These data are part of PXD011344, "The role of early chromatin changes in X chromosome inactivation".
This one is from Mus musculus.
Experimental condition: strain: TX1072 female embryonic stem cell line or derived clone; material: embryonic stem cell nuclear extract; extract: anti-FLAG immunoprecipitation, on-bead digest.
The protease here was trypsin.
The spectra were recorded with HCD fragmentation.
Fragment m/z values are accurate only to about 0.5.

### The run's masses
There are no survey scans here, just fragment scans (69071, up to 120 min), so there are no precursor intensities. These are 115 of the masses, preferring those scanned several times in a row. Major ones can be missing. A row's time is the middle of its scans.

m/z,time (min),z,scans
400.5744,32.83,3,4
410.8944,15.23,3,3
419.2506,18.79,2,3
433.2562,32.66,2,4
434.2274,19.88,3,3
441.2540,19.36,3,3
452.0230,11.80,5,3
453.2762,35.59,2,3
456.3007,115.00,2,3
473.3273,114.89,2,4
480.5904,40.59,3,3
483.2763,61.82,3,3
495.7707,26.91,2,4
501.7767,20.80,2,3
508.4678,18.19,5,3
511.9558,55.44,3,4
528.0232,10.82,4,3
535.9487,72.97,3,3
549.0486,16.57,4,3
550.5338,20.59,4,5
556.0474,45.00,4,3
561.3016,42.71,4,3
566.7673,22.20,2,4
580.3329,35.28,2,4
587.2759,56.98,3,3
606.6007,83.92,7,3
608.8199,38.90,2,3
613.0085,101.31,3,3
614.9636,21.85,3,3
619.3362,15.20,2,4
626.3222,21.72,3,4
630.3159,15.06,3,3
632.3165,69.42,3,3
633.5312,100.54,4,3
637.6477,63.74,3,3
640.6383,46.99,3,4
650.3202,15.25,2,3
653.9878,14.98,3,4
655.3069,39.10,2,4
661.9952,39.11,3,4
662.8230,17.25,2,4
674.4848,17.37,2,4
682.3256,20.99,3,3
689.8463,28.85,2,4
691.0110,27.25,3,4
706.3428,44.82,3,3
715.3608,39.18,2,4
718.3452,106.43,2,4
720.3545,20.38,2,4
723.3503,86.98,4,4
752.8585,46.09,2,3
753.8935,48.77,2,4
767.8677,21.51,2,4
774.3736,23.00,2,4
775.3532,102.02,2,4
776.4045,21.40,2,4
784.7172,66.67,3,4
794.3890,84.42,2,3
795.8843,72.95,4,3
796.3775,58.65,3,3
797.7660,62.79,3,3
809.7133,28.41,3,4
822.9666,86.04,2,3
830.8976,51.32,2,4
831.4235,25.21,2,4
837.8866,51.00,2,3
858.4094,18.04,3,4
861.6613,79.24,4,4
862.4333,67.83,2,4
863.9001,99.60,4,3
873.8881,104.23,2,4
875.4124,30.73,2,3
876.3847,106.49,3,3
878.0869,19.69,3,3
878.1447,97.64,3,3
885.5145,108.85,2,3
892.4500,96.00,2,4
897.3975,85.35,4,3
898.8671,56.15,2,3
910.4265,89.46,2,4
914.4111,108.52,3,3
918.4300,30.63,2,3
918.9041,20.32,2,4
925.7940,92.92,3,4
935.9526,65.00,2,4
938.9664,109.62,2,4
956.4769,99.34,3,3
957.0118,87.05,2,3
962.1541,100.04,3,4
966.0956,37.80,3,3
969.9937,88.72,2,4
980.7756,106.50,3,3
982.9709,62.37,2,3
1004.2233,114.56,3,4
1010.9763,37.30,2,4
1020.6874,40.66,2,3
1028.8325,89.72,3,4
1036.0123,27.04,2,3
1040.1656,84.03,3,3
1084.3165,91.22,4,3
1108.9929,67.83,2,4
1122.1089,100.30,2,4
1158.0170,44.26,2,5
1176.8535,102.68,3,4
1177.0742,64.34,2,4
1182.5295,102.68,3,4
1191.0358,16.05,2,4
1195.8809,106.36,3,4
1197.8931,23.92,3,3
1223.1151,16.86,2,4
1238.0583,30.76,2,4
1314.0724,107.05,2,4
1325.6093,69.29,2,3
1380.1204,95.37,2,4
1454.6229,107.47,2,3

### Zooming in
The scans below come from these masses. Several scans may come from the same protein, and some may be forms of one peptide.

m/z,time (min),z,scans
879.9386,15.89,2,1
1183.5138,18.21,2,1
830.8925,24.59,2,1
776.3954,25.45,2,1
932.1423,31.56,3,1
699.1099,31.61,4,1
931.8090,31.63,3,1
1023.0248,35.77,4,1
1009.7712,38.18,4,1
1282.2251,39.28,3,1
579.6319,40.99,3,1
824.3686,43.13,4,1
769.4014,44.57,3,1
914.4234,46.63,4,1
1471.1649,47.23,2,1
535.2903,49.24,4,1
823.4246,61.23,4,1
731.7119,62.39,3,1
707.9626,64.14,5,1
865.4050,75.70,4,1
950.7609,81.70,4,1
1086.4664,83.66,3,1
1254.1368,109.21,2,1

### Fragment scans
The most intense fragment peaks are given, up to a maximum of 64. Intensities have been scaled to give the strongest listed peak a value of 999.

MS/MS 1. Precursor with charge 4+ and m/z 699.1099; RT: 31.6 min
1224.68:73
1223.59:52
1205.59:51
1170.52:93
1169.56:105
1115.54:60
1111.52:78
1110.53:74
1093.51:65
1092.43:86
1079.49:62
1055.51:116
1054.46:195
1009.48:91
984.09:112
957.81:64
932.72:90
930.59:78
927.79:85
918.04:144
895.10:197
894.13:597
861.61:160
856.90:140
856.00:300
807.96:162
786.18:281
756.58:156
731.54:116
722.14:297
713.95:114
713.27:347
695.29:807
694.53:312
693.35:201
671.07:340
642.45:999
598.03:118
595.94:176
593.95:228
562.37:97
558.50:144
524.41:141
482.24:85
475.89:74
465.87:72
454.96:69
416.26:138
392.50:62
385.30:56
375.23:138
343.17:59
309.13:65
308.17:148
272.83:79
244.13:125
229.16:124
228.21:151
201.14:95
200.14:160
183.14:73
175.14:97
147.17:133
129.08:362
Candidate sequences:
- LDGSHQELETLKQQAGQEQEKLQR (99%)
Explained peaks: {"175.14": "y1", "272.83": "y4++", "416.26": "y3", "465.87": "y7++", "524.41": "y13+++", "558.50": "y9++", "562.37": "y14+++", "593.95": "y10++", "595.94": "y15+++", "694.53": "precursor-H2O++++", "722.14": "y12++", "731.54": "b13-H2O++", "786.18": "y13++", "807.96": "y20+++", "856.00": "y22+++", "894.13": "y23+++", "930.59": "y7", "932.72": "b17++", "957.81": "y16++", "1009.48": "b9", "1092.43": "b10-H2O", "1110.53": "b10", "1115.54": "y9", "1169.56": "y10-NH3", "1170.52": "y10-NH3 13C", "1205.59": "b11-H2O", "1223.59": "b11"}

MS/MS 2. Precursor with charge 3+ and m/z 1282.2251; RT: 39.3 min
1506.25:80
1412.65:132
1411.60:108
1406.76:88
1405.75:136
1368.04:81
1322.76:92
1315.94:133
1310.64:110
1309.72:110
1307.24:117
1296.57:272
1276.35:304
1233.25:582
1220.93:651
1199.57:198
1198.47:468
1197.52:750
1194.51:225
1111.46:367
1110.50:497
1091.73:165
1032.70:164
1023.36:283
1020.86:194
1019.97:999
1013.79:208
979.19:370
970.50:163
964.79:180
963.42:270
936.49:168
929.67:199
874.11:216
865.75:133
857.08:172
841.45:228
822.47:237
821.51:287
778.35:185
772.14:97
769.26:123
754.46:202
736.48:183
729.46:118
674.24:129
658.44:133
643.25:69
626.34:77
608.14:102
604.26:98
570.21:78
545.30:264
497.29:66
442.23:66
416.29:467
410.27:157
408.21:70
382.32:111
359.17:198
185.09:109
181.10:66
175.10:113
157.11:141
Candidate sequences:
- ALGPASEQSENEKDDASQVSSTSNDVSSSDFEEGPSR isolated at M+1 (85%)
Explained peaks: {"157.11": "y1-H2O or a2", "175.10": "y1", "185.09": "b2", "359.17": "y3", "382.32": "a5", "410.27": "b5", "416.29": "y4", "497.29": "b6", "545.30": "y5", "626.34": "b7", "674.24": "y6", "736.48": "b8-H2O", "754.46": "b8", "821.51": "y7", "841.45": "b9", "865.75": "b17++", "929.67": "b18++", "936.49": "y8", "970.50": "b10", "979.19": "b19++", "1023.36": "y9", "1110.50": "y10", "1111.46": "y10 13C", "1194.51": "y23++", "1197.52": "y11", "1198.47": "y11 13C", "1220.93": "y35+++", "1296.57": "y12", "1307.24": "y25-H2O++", "1368.04": "b27++", "1411.60": "y13"}

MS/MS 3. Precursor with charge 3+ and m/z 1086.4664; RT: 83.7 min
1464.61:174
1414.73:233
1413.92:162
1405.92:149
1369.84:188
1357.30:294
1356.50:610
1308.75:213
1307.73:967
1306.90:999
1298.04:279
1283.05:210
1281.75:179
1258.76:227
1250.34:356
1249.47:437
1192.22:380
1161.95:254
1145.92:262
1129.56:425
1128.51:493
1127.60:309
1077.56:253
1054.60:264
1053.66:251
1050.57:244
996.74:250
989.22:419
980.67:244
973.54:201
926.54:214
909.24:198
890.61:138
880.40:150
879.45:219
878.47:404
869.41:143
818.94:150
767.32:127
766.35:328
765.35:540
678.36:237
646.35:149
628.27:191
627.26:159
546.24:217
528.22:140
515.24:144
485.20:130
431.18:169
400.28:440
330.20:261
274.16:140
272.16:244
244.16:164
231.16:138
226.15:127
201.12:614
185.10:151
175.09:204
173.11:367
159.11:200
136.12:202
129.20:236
Candidate sequences: unidentified

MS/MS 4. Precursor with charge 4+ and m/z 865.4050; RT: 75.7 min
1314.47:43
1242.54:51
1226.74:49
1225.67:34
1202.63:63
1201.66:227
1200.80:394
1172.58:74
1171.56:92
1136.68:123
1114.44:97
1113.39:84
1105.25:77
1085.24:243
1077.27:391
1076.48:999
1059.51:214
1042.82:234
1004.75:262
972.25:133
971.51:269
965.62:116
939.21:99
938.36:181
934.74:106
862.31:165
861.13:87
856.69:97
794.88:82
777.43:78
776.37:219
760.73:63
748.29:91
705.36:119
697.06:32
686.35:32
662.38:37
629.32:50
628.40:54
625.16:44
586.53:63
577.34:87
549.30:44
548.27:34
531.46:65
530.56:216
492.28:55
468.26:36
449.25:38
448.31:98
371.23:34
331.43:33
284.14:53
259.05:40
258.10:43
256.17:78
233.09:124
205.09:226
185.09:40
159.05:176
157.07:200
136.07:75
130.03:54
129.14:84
Candidate sequences:
- TMTDVVGNPEEERRAEFYFQPWAQEAVCR (90%)
Explained peaks: {"136.07": "imm(Y)", "157.07": "y1-H2O", "159.05": "imm(W)", "205.09": "a2", "233.09": "b2", "448.31": "y4", "530.56": "y9++", "548.27": "b5", "577.34": "y5", "686.35": "b7-H2O", "705.36": "y6", "776.37": "y7", "777.43": "y7 13C", "861.13": "precursor-H2O++++", "938.36": "y23+++", "971.51": "y24+++", "1042.82": "y26+++", "1059.51": "y9", "1076.48": "y27+++", "1136.68": "b19++", "1200.80": "b20++"}

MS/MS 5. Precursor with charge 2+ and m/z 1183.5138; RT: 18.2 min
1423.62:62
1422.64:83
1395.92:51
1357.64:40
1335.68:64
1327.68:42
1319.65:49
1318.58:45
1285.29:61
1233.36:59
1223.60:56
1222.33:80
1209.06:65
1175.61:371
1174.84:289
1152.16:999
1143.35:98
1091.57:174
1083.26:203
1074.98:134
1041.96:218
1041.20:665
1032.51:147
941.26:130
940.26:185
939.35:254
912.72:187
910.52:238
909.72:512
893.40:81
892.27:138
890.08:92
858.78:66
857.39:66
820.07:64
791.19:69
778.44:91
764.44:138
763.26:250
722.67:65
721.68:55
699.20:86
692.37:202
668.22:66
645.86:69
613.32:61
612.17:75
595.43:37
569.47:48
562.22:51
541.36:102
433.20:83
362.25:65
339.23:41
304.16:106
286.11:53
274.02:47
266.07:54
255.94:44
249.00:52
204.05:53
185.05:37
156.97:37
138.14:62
Candidate sequences:
- SPTPSAASSSASNSELEAGSDEER (99%)
Explained peaks: {"185.05": "b2", "304.16": "y2", "433.20": "y3", "541.36": "b6", "612.17": "b7", "668.22": "y12++", "692.37": "y6", "699.20": "b8", "763.26": "y7", "764.44": "y7 13C", "892.27": "y8", "893.40": "y8 13C", "1041.20": "y21++", "1091.57": "y22++", "1318.58": "y12-NH3", "1335.68": "y12", "1422.64": "y13", "1423.62": "y13 13C"}

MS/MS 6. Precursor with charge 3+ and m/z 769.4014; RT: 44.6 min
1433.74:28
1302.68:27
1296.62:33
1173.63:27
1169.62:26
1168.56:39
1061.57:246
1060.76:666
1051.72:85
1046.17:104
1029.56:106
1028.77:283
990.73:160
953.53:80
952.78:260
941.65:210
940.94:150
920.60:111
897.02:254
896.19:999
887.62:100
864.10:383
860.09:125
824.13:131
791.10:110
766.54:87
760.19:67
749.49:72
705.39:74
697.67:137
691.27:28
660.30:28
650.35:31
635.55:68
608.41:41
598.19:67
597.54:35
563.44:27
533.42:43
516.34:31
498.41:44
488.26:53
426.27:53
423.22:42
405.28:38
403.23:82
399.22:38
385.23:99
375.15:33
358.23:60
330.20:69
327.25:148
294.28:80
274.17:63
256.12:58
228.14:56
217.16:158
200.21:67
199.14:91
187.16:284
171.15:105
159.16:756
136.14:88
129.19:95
Candidate sequences:
- VVQVYADTQEINLKGDSEVAK (99%)
Explained peaks: {"129.19": "y1-H2O", "136.14": "imm(Y)", "159.16": "y3++", "171.15": "a2", "199.14": "b2", "327.25": "b3", "426.27": "b4", "516.34": "y5-NH3", "533.42": "y5", "660.30": "b6", "705.39": "y7", "766.54": "y14++", "824.13": "y15++", "887.62": "b16++", "940.94": "y17++", "990.73": "y18++", "1060.76": "y10", "1061.57": "y10 13C", "1173.63": "y11", "1302.68": "y12"}

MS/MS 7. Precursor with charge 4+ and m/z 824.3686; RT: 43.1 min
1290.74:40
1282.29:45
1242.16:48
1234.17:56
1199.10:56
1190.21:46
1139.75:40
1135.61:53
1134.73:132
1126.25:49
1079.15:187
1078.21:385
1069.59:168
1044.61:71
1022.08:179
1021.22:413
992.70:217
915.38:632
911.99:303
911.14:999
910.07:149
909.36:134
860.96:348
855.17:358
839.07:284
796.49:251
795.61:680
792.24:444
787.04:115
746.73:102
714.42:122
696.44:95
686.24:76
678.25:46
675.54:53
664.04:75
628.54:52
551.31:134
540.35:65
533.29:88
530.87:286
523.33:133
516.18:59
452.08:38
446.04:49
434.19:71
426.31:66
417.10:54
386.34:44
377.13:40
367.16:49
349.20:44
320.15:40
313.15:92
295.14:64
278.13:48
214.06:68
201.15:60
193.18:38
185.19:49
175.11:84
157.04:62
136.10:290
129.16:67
Candidate sequences:
- SSGYGVYPSQLNGYGSSPPYSQMDREHSSR isolated at M+1 (70%)
- SSGYGVYPSQLN(deam)GYGSSPPYSQMDREHSSR (15%)
Explained peaks for the leading candidate: {"136.10": "imm(Y)", "175.11": "y1 or b2", "214.06": "b3-H2O", "349.20": "y3", "367.16": "a4", "377.13": "b4-H2O", "386.34": "y6++", "434.19": "b5-H2O", "452.08": "b5", "523.33": "a6", "533.29": "b6-H2O", "551.31": "b6", "696.44": "b7-H2O", "714.42": "b7", "746.73": "y12++", "795.61": "y13++", "839.07": "y14++", "860.96": "y23+++", "911.14": "y16++", "915.38": "y24+++", "992.70": "y17++", "1021.22": "y18++", "1078.21": "y19++", "1134.73": "y20++", "1242.16": "y22++", "1290.74": "y23++"}

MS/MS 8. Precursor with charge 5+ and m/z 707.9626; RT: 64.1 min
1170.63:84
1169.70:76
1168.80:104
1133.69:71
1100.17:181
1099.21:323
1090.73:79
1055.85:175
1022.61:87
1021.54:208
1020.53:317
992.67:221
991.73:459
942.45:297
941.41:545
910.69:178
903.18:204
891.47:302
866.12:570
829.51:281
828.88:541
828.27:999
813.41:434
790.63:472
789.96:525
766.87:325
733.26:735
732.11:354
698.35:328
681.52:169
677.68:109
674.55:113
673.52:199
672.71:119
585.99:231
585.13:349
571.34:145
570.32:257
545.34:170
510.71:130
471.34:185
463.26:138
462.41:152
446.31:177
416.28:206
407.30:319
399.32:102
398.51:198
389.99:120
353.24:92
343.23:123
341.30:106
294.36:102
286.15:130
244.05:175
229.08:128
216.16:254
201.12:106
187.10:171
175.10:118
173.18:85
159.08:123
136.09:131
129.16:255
Candidate sequences:
- GERLNQDQLDAVSKYQEVTNNLEFAKELQR (99%)
Explained peaks: {"136.09": "imm(Y)", "159.08": "a2", "175.10": "y1", "187.10": "b2", "229.08": "b4++", "286.15": "y2-NH3 or b5++", "343.23": "b3", "407.30": "b7++", "416.28": "y3", "446.31": "y7++", "471.34": "b8++", "545.34": "y4", "570.32": "b5", "585.13": "b10++", "673.52": "y5", "674.55": "y5 13C", "681.52": "y11++", "698.35": "b6", "732.11": "y12++", "733.26": "y18+++", "789.96": "y20+++", "813.41": "b7", "828.27": "y21+++", "866.12": "y22+++", "891.47": "y7", "941.41": "b8", "942.45": "b8 13C", "991.73": "y16++", "1020.53": "y8", "1021.54": "y8 13C", "1055.85": "y17++", "1099.21": "y18++", "1133.69": "y9"}

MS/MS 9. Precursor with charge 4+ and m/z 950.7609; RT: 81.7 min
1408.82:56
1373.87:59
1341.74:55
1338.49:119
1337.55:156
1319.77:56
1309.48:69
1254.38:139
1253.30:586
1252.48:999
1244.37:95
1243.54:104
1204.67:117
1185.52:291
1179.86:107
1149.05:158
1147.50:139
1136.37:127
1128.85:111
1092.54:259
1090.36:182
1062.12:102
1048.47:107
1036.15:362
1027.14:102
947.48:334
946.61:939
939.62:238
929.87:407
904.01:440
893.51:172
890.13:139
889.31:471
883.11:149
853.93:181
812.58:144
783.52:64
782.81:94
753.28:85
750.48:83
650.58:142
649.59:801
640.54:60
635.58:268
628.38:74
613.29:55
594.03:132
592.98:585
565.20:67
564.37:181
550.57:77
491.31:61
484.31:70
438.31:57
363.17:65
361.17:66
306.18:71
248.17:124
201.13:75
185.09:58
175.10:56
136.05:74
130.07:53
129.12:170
Candidate sequences:
- IRGTSYQSPHGIPIDLLDRLLIVSTSPYSEKDTK (90%)
Explained peaks: {"129.12": "y1-H2O", "136.05": "imm(Y)", "248.17": "y2", "363.17": "y3", "484.31": "y8++", "491.31": "y4", "564.37": "b10++", "592.98": "b11++", "649.59": "b12++", "782.81": "b21+++", "893.51": "b8", "946.61": "precursor-H2O++++", "1147.50": "y20++", "1252.48": "y22++", "1337.55": "y24++", "1341.74": "y12", "1373.87": "b25++"}

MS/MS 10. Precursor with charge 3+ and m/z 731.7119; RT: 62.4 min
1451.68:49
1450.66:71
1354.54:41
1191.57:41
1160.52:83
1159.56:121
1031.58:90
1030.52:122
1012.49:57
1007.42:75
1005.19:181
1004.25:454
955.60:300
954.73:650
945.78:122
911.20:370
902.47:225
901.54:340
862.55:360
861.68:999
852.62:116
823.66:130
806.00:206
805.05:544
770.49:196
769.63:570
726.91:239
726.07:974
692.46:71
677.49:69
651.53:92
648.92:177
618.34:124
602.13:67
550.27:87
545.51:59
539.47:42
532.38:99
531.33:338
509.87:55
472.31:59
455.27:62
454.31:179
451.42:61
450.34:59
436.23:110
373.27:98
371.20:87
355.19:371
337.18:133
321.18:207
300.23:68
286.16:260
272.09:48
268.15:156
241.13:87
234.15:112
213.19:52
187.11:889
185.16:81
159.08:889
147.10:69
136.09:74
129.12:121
Candidate sequences:
- CPAEAVTPAGLTKTGAPSPASLGP (75%)
Explained peaks: {"272.09": "b3", "286.16": "y3", "373.27": "y4", "454.31": "b5-H2O", "455.27": "b5-H2O 13C", "472.31": "b5", "648.92": "y14++", "677.49": "y15++", "726.07": "precursor-H2O+++", "769.63": "b8", "770.49": "b8 13C", "852.62": "y19-H2O++", "861.68": "y19++", "911.20": "b20++", "945.78": "b21-H2O++", "954.73": "y11 or b21++"}

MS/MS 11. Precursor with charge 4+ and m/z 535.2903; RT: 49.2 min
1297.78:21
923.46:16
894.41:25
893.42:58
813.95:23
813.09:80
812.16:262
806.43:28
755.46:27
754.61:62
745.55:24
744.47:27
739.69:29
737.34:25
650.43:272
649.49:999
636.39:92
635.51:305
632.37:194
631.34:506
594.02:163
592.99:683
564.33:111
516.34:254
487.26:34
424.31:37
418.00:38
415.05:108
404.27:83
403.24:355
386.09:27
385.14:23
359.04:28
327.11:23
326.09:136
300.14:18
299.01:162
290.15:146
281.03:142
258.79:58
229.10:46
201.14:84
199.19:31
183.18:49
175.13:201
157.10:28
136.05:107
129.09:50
Compared with scan 9, the neutral mass is about 1661.88 Da lighter. The peaks in common include scan 9's b8, b10++, b11++ and b12++.
Candidate sequences:
- IRGTSYQSPHGIPIDLLDR (99%)
Explained peaks: {"136.05": "imm(Y)", "157.10": "y1-H2O", "175.13": "y1", "290.15": "y2", "385.14": "y3-H2O", "403.24": "y3", "404.27": "y3 13C", "516.34": "y4", "564.33": "b10++", "592.99": "b11++", "631.34": "y5", "632.37": "y5 13C", "649.49": "b12++", "744.47": "y6", "754.61": "b14++", "806.43": "b7", "812.16": "b15++", "893.42": "b8", "894.41": "b8 13C", "1297.78": "b12"}

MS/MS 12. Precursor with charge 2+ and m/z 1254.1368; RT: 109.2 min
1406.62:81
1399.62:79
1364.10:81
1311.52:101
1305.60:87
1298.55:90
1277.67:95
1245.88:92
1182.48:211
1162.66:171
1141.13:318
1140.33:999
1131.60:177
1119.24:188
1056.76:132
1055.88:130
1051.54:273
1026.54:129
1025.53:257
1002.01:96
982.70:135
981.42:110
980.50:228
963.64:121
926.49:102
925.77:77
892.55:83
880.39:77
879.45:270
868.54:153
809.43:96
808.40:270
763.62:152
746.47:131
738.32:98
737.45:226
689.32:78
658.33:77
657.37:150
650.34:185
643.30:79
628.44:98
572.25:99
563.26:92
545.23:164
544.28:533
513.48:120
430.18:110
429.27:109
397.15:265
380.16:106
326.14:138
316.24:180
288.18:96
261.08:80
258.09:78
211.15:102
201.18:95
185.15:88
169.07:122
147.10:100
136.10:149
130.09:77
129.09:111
Candidate sequences:
- (ac)-SVPAFIDISEEDQAAELRAYLK (99%)
Explained peaks: {"129.09": "y1-H2O", "136.10": "imm(Y)", "147.10": "y1", "201.18": "a2", "211.15": "b2-H2O", "326.14": "b3", "397.15": "b4", "544.28": "b5", "545.23": "b5 13C", "650.34": "y5", "657.37": "b6", "658.33": "b6 13C", "746.47": "y6-NH3", "763.62": "y6", "868.54": "y15++", "892.55": "y7", "925.77": "y16++", "963.64": "y8", "982.70": "y17++", "1140.33": "y20++", "1162.66": "y10", "1277.67": "y11", "1406.62": "y12"}

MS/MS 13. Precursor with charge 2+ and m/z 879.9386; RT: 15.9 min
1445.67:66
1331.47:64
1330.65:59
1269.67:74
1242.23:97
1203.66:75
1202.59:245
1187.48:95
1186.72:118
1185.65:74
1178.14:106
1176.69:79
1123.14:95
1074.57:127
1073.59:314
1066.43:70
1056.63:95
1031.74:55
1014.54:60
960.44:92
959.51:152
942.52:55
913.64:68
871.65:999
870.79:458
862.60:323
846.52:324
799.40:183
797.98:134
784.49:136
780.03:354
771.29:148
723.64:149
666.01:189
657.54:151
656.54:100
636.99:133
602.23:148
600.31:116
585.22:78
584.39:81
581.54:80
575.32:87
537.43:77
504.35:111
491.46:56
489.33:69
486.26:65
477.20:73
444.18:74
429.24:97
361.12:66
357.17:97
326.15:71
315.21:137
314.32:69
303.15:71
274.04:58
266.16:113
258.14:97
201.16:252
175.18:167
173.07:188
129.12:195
Candidate sequences:
- SLLDQENLNNNNSKR (99%)
Explained peaks: {"173.07": "a2", "175.18": "y1", "201.16": "b2", "303.15": "y2", "314.32": "b3", "429.24": "b4", "486.26": "y4-H2O", "504.35": "y4", "537.43": "y9++", "600.31": "y5-H2O", "666.01": "y11++", "723.64": "y12++", "780.03": "y13++", "846.52": "y7", "870.79": "precursor-H2O++", "913.64": "b8", "942.52": "y8-NH3", "959.51": "y8", "960.44": "y8 13C", "1056.63": "y9-NH3", "1073.59": "y9", "1074.57": "y9 13C", "1185.65": "y10-NH3", "1202.59": "y10", "1203.66": "y10 13C", "1330.65": "y11", "1445.67": "y12"}

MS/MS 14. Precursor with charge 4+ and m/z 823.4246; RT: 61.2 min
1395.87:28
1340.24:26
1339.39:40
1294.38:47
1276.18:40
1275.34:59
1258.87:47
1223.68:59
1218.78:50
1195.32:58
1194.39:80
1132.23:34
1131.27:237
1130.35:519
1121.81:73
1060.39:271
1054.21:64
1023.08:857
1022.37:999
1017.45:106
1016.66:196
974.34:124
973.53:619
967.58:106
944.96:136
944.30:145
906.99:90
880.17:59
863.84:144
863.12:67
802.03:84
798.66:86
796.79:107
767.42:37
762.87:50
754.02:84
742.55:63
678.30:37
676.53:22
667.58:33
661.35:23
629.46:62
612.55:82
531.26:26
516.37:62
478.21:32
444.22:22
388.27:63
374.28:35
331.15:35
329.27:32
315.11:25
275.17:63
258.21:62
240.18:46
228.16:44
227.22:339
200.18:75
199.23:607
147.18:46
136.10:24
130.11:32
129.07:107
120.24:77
Candidate sequences:
- LLFSNEAEKPTTNSYLMQHQESIIQLQK (99%)
Explained peaks: {"120.24": "imm(F)", "129.07": "y1-H2O", "136.10": "imm(Y)", "147.18": "y1", "199.23": "a2", "227.22": "b2", "258.21": "y2-NH3", "275.17": "y2", "374.28": "b3", "388.27": "y3", "516.37": "y4", "612.55": "y10++", "629.46": "y5", "742.55": "y6", "754.02": "y19+++", "796.79": "y20+++", "798.66": "y13++", "880.17": "y14++", "944.30": "y24+++", "967.58": "y25-H2O+++ or y25-NH3+++", "973.53": "y25+++", "1022.37": "y26+++", "1130.35": "y19++", "1194.39": "y20++", "1223.68": "y10", "1258.87": "y21++", "1275.34": "b22++", "1294.38": "y22++"}

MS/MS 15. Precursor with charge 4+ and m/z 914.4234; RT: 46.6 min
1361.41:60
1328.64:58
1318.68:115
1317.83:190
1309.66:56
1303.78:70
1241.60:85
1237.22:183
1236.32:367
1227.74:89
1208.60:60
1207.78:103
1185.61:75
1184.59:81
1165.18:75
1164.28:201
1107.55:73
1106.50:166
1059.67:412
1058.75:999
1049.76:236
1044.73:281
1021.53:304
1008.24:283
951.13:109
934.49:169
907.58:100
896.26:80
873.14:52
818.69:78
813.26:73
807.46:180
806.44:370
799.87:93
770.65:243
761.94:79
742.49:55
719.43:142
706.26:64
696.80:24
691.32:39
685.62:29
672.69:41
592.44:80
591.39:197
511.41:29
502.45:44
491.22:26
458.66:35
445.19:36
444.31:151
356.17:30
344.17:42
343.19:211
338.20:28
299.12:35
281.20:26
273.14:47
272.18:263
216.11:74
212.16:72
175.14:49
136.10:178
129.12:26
Candidate sequences:
- GPANGFR(me)GGYDGYRPSFSNTPNSGYSQSQFTAPR (95%)
- GPANGFRGGYDGYR(me)PSFSNTPNSGYSQSQFTAPR (5%)
Explained peaks for the leading candidate: {"136.10": "imm(Y)", "175.14": "y1", "272.18": "y2", "343.19": "y3", "444.31": "y4", "445.19": "y4 13C", "511.41": "y9++", "591.39": "y5", "592.44": "y5 13C", "719.43": "y6", "770.65": "y14++ or b22-H2O+++", "806.44": "y7", "807.46": "y7 13C", "907.58": "b17++", "934.49": "y8", "951.13": "b18++", "1008.24": "b19++", "1021.53": "y9", "1049.76": "b20-H2O++", "1058.75": "b20++", "1106.50": "b11", "1107.55": "b11 13C", "1164.28": "b22++", "1184.59": "y10", "1185.61": "y10 13C", "1207.78": "b23++", "1236.32": "b24++", "1241.60": "y11", "1309.66": "b13-NH3", "1317.83": "b25++", "1328.64": "y12", "1361.41": "b26++"}

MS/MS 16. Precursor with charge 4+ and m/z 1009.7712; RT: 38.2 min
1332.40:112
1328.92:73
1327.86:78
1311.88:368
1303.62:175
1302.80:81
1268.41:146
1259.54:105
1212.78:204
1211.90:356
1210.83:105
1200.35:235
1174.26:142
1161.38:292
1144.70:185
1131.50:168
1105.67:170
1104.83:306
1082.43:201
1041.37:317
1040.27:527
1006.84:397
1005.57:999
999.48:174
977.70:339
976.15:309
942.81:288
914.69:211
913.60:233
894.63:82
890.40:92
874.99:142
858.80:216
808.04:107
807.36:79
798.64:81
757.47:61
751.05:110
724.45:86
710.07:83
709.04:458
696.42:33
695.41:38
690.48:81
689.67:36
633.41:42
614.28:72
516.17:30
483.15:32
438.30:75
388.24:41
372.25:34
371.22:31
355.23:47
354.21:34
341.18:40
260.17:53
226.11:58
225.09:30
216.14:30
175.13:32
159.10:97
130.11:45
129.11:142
Candidate sequences:
- KMQQENMKPQEQLTLEPYERDHAVVVGVYRPPPK isolated at M+1 (90%)
Explained peaks: {"129.11": "y1-H2O", "226.11": "y2-H2O", "260.17": "b2", "341.18": "y3", "371.22": "b3-NH3", "388.24": "b3", "438.30": "y4", "516.17": "b4", "751.05": "b12++", "757.47": "y6", "807.36": "b13++", "890.40": "b7", "913.60": "y8", "942.81": "b23+++", "1006.84": "y26+++", "1040.27": "y18++", "1104.83": "y19++", "1161.38": "y20++", "1210.83": "y11", "1211.90": "y21++", "1268.41": "y22++", "1332.40": "y23++"}

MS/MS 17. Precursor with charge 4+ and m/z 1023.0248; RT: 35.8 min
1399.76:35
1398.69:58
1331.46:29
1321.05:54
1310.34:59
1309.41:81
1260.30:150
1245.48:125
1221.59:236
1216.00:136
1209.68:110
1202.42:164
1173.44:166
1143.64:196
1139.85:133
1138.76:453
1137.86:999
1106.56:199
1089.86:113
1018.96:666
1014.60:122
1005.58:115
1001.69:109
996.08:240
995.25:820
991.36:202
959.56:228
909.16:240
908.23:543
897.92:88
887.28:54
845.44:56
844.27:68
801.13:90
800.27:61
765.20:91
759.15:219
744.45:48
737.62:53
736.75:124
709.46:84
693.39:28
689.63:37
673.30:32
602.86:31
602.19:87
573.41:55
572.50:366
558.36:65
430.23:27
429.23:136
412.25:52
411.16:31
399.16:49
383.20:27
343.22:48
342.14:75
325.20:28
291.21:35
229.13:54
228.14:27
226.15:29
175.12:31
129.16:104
Candidate sequences: unassigned

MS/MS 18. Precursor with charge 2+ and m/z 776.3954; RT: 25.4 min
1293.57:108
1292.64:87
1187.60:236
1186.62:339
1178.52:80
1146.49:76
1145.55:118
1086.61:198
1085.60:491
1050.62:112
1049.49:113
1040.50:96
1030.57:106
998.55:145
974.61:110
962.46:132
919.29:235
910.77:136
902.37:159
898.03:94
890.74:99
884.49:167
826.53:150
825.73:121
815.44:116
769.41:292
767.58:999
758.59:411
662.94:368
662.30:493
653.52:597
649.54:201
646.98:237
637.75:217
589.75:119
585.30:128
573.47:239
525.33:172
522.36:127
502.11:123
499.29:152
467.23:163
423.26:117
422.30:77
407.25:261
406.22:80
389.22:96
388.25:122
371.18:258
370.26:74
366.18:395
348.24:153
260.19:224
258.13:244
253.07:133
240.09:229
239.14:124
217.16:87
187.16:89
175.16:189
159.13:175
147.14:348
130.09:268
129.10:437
Candidate sequences:
- LDHTSNFSKDFLK (99%)
Explained peaks: {"129.10": "y1-H2O", "147.14": "y1", "260.19": "y2", "348.24": "b3-H2O", "366.18": "b3", "407.25": "y3", "467.23": "b4", "522.36": "y4", "646.98": "b11++", "653.52": "y11-H2O++", "662.30": "y11++", "767.58": "precursor-H2O++", "815.44": "b7", "884.49": "y7", "902.37": "b8", "998.55": "y8", "1030.57": "b9", "1085.60": "y9", "1086.61": "y9 13C", "1145.55": "b10", "1146.49": "b10 13C", "1186.62": "y10", "1187.60": "y10 13C", "1292.64": "b11"}

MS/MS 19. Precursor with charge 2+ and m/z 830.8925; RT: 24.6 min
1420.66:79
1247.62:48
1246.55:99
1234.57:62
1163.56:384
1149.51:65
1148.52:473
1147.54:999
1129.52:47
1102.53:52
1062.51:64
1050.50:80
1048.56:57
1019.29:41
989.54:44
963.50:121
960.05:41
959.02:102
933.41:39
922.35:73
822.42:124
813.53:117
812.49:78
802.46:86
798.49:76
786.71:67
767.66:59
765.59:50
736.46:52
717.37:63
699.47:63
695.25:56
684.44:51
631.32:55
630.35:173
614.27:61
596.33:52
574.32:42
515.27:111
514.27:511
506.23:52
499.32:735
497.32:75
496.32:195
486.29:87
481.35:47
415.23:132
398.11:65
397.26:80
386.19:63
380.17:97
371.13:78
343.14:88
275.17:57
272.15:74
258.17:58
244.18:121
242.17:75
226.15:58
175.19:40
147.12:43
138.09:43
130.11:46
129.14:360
Candidate sequences:
- GNDKVPGAWTEACGQK (99%)
Explained peaks: {"129.14": "y1-H2O", "147.12": "y1", "258.17": "y2-NH3", "275.17": "y2", "397.26": "b4-H2O", "415.23": "b4", "486.29": "a5", "496.32": "b5-H2O", "506.23": "y5", "514.27": "b5", "515.27": "b5 13C", "574.32": "y11++", "802.46": "y15++", "922.35": "y8", "1050.50": "y10", "1129.52": "y11-H2O", "1147.54": "y11", "1148.52": "y11 13C", "1246.55": "y12", "1247.62": "y12 13C"}

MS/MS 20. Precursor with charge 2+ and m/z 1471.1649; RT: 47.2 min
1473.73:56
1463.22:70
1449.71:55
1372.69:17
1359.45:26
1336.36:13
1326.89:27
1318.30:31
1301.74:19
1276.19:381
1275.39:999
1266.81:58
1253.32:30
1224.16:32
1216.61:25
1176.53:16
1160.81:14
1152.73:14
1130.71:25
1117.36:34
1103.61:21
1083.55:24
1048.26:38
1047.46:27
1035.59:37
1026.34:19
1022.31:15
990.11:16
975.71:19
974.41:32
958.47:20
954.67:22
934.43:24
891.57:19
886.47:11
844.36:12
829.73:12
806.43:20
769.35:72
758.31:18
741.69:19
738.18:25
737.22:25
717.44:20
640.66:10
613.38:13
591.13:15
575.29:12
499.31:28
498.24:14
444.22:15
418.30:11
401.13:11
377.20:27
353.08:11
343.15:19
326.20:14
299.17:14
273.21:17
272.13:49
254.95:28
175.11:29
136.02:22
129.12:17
Relative to scan 15, the neutral mass is about 713.35 Da lighter. The peaks in common include that scan's y1, y2, y7 and y8.
Candidate sequences:
- GGYDGYRPSFSNTPNSGYSQSQFTAPR (90%)
Explained peaks: {"136.02": "imm(Y)", "175.11": "y1", "272.13": "y2", "769.35": "b7", "806.43": "y7", "934.43": "y8", "1083.55": "b10-NH3", "1275.39": "y23++"}

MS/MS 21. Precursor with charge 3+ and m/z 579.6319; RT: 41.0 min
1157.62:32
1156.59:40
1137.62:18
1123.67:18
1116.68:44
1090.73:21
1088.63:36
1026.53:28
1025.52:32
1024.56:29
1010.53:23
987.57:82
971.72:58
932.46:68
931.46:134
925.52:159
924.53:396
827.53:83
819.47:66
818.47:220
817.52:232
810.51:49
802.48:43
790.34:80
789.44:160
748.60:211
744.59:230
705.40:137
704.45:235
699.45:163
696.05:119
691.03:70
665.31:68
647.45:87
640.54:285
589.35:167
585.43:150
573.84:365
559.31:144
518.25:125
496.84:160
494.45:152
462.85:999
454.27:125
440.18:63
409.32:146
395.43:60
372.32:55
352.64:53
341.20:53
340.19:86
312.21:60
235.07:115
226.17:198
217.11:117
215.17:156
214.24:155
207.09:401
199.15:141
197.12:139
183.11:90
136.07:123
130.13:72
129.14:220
Candidate sequences:
- QLSEYEGILDASKQR (99%)
Explained peaks: {"136.07": "imm(Y)", "214.24": "a2", "312.21": "b3-NH3", "352.64": "y6++", "395.43": "b7-H2O++", "409.32": "y7++", "440.18": "b4-H2O", "494.45": "y9++", "518.25": "y4", "573.84": "precursor-H2O+++", "589.35": "y5", "640.54": "y11++", "696.05": "y12-H2O++", "704.45": "y6", "705.40": "y6 13C", "748.60": "y13++", "789.44": "b7-H2O", "790.34": "b7-H2O 13C", "817.52": "y7", "987.57": "y9", "1116.68": "y10"}

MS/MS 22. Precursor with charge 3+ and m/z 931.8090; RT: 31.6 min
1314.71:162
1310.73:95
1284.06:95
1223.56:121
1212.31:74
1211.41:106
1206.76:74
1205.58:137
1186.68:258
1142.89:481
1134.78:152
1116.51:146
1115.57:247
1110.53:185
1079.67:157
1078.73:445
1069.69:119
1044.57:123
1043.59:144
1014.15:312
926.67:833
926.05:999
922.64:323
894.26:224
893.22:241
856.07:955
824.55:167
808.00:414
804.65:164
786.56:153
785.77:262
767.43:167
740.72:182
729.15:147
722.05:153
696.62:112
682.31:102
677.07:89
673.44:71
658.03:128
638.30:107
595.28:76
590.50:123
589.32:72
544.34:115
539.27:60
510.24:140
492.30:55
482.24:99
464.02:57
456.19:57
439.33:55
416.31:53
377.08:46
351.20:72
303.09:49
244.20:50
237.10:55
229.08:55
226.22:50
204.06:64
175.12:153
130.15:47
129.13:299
The same neutral mass as scan 1, in a different charge state and at about the same time. Recurring here: that scan's b11, y1, y3, y9, y12++, y13++, y20+++ and y22+++.
Candidate sequences:
- LDGSHQELETLKQQAGQEQEKLQR (99%)
Explained peaks: {"175.12": "y1", "229.08": "b2", "303.09": "y2", "416.31": "y3", "482.24": "a5", "492.30": "b5-H2O", "510.24": "b5", "544.34": "y4", "638.30": "b6", "658.03": "y11++", "673.44": "y5", "722.05": "y12++", "740.72": "b13++", "767.43": "b7", "785.77": "y13++", "804.65": "b14++", "808.00": "y20+++", "856.07": "y22+++", "893.22": "y15++", "926.05": "precursor-H2O+++", "1014.15": "y17++", "1069.69": "y18-H2O++", "1078.73": "y18++", "1110.53": "b10", "1115.57": "y9", "1116.51": "y9 13C", "1142.89": "y19++", "1186.68": "y10", "1205.58": "b11-H2O", "1206.76": "b11-H2O 13C", "1211.41": "y20++", "1223.56": "b11", "1314.71": "y11"}

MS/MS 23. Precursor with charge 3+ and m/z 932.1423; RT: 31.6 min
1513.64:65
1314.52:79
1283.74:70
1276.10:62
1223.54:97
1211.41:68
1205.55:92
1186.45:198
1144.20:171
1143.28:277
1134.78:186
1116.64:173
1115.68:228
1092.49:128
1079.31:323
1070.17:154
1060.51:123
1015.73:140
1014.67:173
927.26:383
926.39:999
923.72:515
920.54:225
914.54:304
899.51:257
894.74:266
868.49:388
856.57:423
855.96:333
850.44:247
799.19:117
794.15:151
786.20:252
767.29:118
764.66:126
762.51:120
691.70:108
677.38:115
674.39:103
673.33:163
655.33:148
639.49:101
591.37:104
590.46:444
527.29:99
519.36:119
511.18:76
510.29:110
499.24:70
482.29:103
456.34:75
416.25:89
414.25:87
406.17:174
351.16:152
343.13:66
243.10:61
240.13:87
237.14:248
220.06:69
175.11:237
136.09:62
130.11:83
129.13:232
Candidate sequences:
- LDGSHQELETLKQ(deam)QAGQEQEKLQR (40%)
- LDGSHQELETLKQQAGQEQEKLQR isolated at M+1 (25%)
- LDGSHQELETLKQQ(deam)AGQEQEKLQR (10%)
- LDGSHQELETLKQQAGQEQ(deam)EKLQR (10%)
Explained peaks for the leading candidate: {"175.11": "y1", "416.25": "y3", "482.29": "y12+++ or a5", "510.29": "b5", "527.29": "y4-NH3", "655.33": "y5-H2O", "673.33": "y5", "762.51": "y19+++", "767.29": "b7", "856.57": "y22+++", "894.74": "y23+++", "926.39": "precursor-H2O+++", "1014.67": "y17++", "1070.17": "y18-H2O++", "1079.31": "y18++", "1092.49": "b10-H2O", "1115.68": "y9", "1116.64": "y9 13C", "1143.28": "y19++", "1186.45": "y10", "1205.55": "b11-H2O", "1211.41": "y20++", "1223.54": "b11", "1283.74": "y22++", "1314.52": "y11"}

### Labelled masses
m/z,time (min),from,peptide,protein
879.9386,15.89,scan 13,SLLDQENLNNNNSKR,Ssh1
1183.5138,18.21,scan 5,SPTPSAASSSASNSELEAGSDEER,Ssh1
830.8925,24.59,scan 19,GNDKVPGAWTEACGQK,Aldh1l1
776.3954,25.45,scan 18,LDHTSNFSKDFLK,Ssh1
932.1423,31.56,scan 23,LDGSHQELETLKQ(deam)QAGQEQEKLQR (modification uncertain),Zwint
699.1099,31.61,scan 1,LDGSHQELETLKQQAGQEQEKLQR,Zwint
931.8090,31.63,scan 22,LDGSHQELETLKQQAGQEQEKLQR,Zwint
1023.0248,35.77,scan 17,unknown,-
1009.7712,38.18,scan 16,KMQQENMKPQEQLTLEPYERDHAVVVGVYRPPPK isolated at M+1,Fbl
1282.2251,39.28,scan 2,ALGPASEQSENEKDDASQVSSTSNDVSSSDFEEGPSR isolated at M+1,Jarid2
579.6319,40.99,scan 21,QLSEYEGILDASKQR,Ssh1
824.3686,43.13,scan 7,SSGYGVYPSQLNGYGSSPPYSQMDREHSSR isolated at M+1 (modification uncertain),Eps8
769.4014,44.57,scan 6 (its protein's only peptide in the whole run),VVQVYADTQEINLKGDSEVAK,Trim33 (rests on one peptide)
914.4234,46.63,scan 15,GPANGFR(me)GGYDGYRPSFSNTPNSGYSQSQFTAPR (site uncertain),Caprin1
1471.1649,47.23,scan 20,GGYDGYRPSFSNTPNSGYSQSQFTAPR,Caprin1
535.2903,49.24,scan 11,IRGTSYQSPHGIPIDLLDR,Ruvbl2
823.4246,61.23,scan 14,LLFSNEAEKPTTNSYLMQHQESIIQLQK,Ssh1
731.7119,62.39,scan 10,CPAEAVTPAGLTKTGAPSPASLGP (uncertain),"Mast1, if the peptide is right"
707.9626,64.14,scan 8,GERLNQDQLDAVSKYQEVTNNLEFAKELQR,Caprin1
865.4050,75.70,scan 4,TMTDVVGNPEEERRAEFYFQPWAQEAVCR,Smarcd1
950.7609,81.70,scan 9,IRGTSYQSPHGIPIDLLDRLLIVSTSPYSEKDTK,Ruvbl2
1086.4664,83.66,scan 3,unknown,-
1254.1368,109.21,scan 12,(ac)-SVPAFIDISEEDQAAELRAYLK,Eif3m

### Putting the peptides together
- Scans 5, 13, 14, 18 and 21: 5 peptides of Protein phosphatase Slingshot homolog 1 (Ssh1, Q76I79). These scans cover residues 9-32, 439-453, 613-627, 794-821 and 897-909 of its 1042 residues.
- Scans 8, 15 and 20: 3 peptides of Caprin-1 (Caprin1, Q60865). These scans cover residues 83-112 and 625-658 of its 707 residues.
- Scans 9 and 11: 2 peptides of RuvB-like 2 (Ruvbl2, Q9WTM5). These scans cover residues 335-368 of its 463 residues.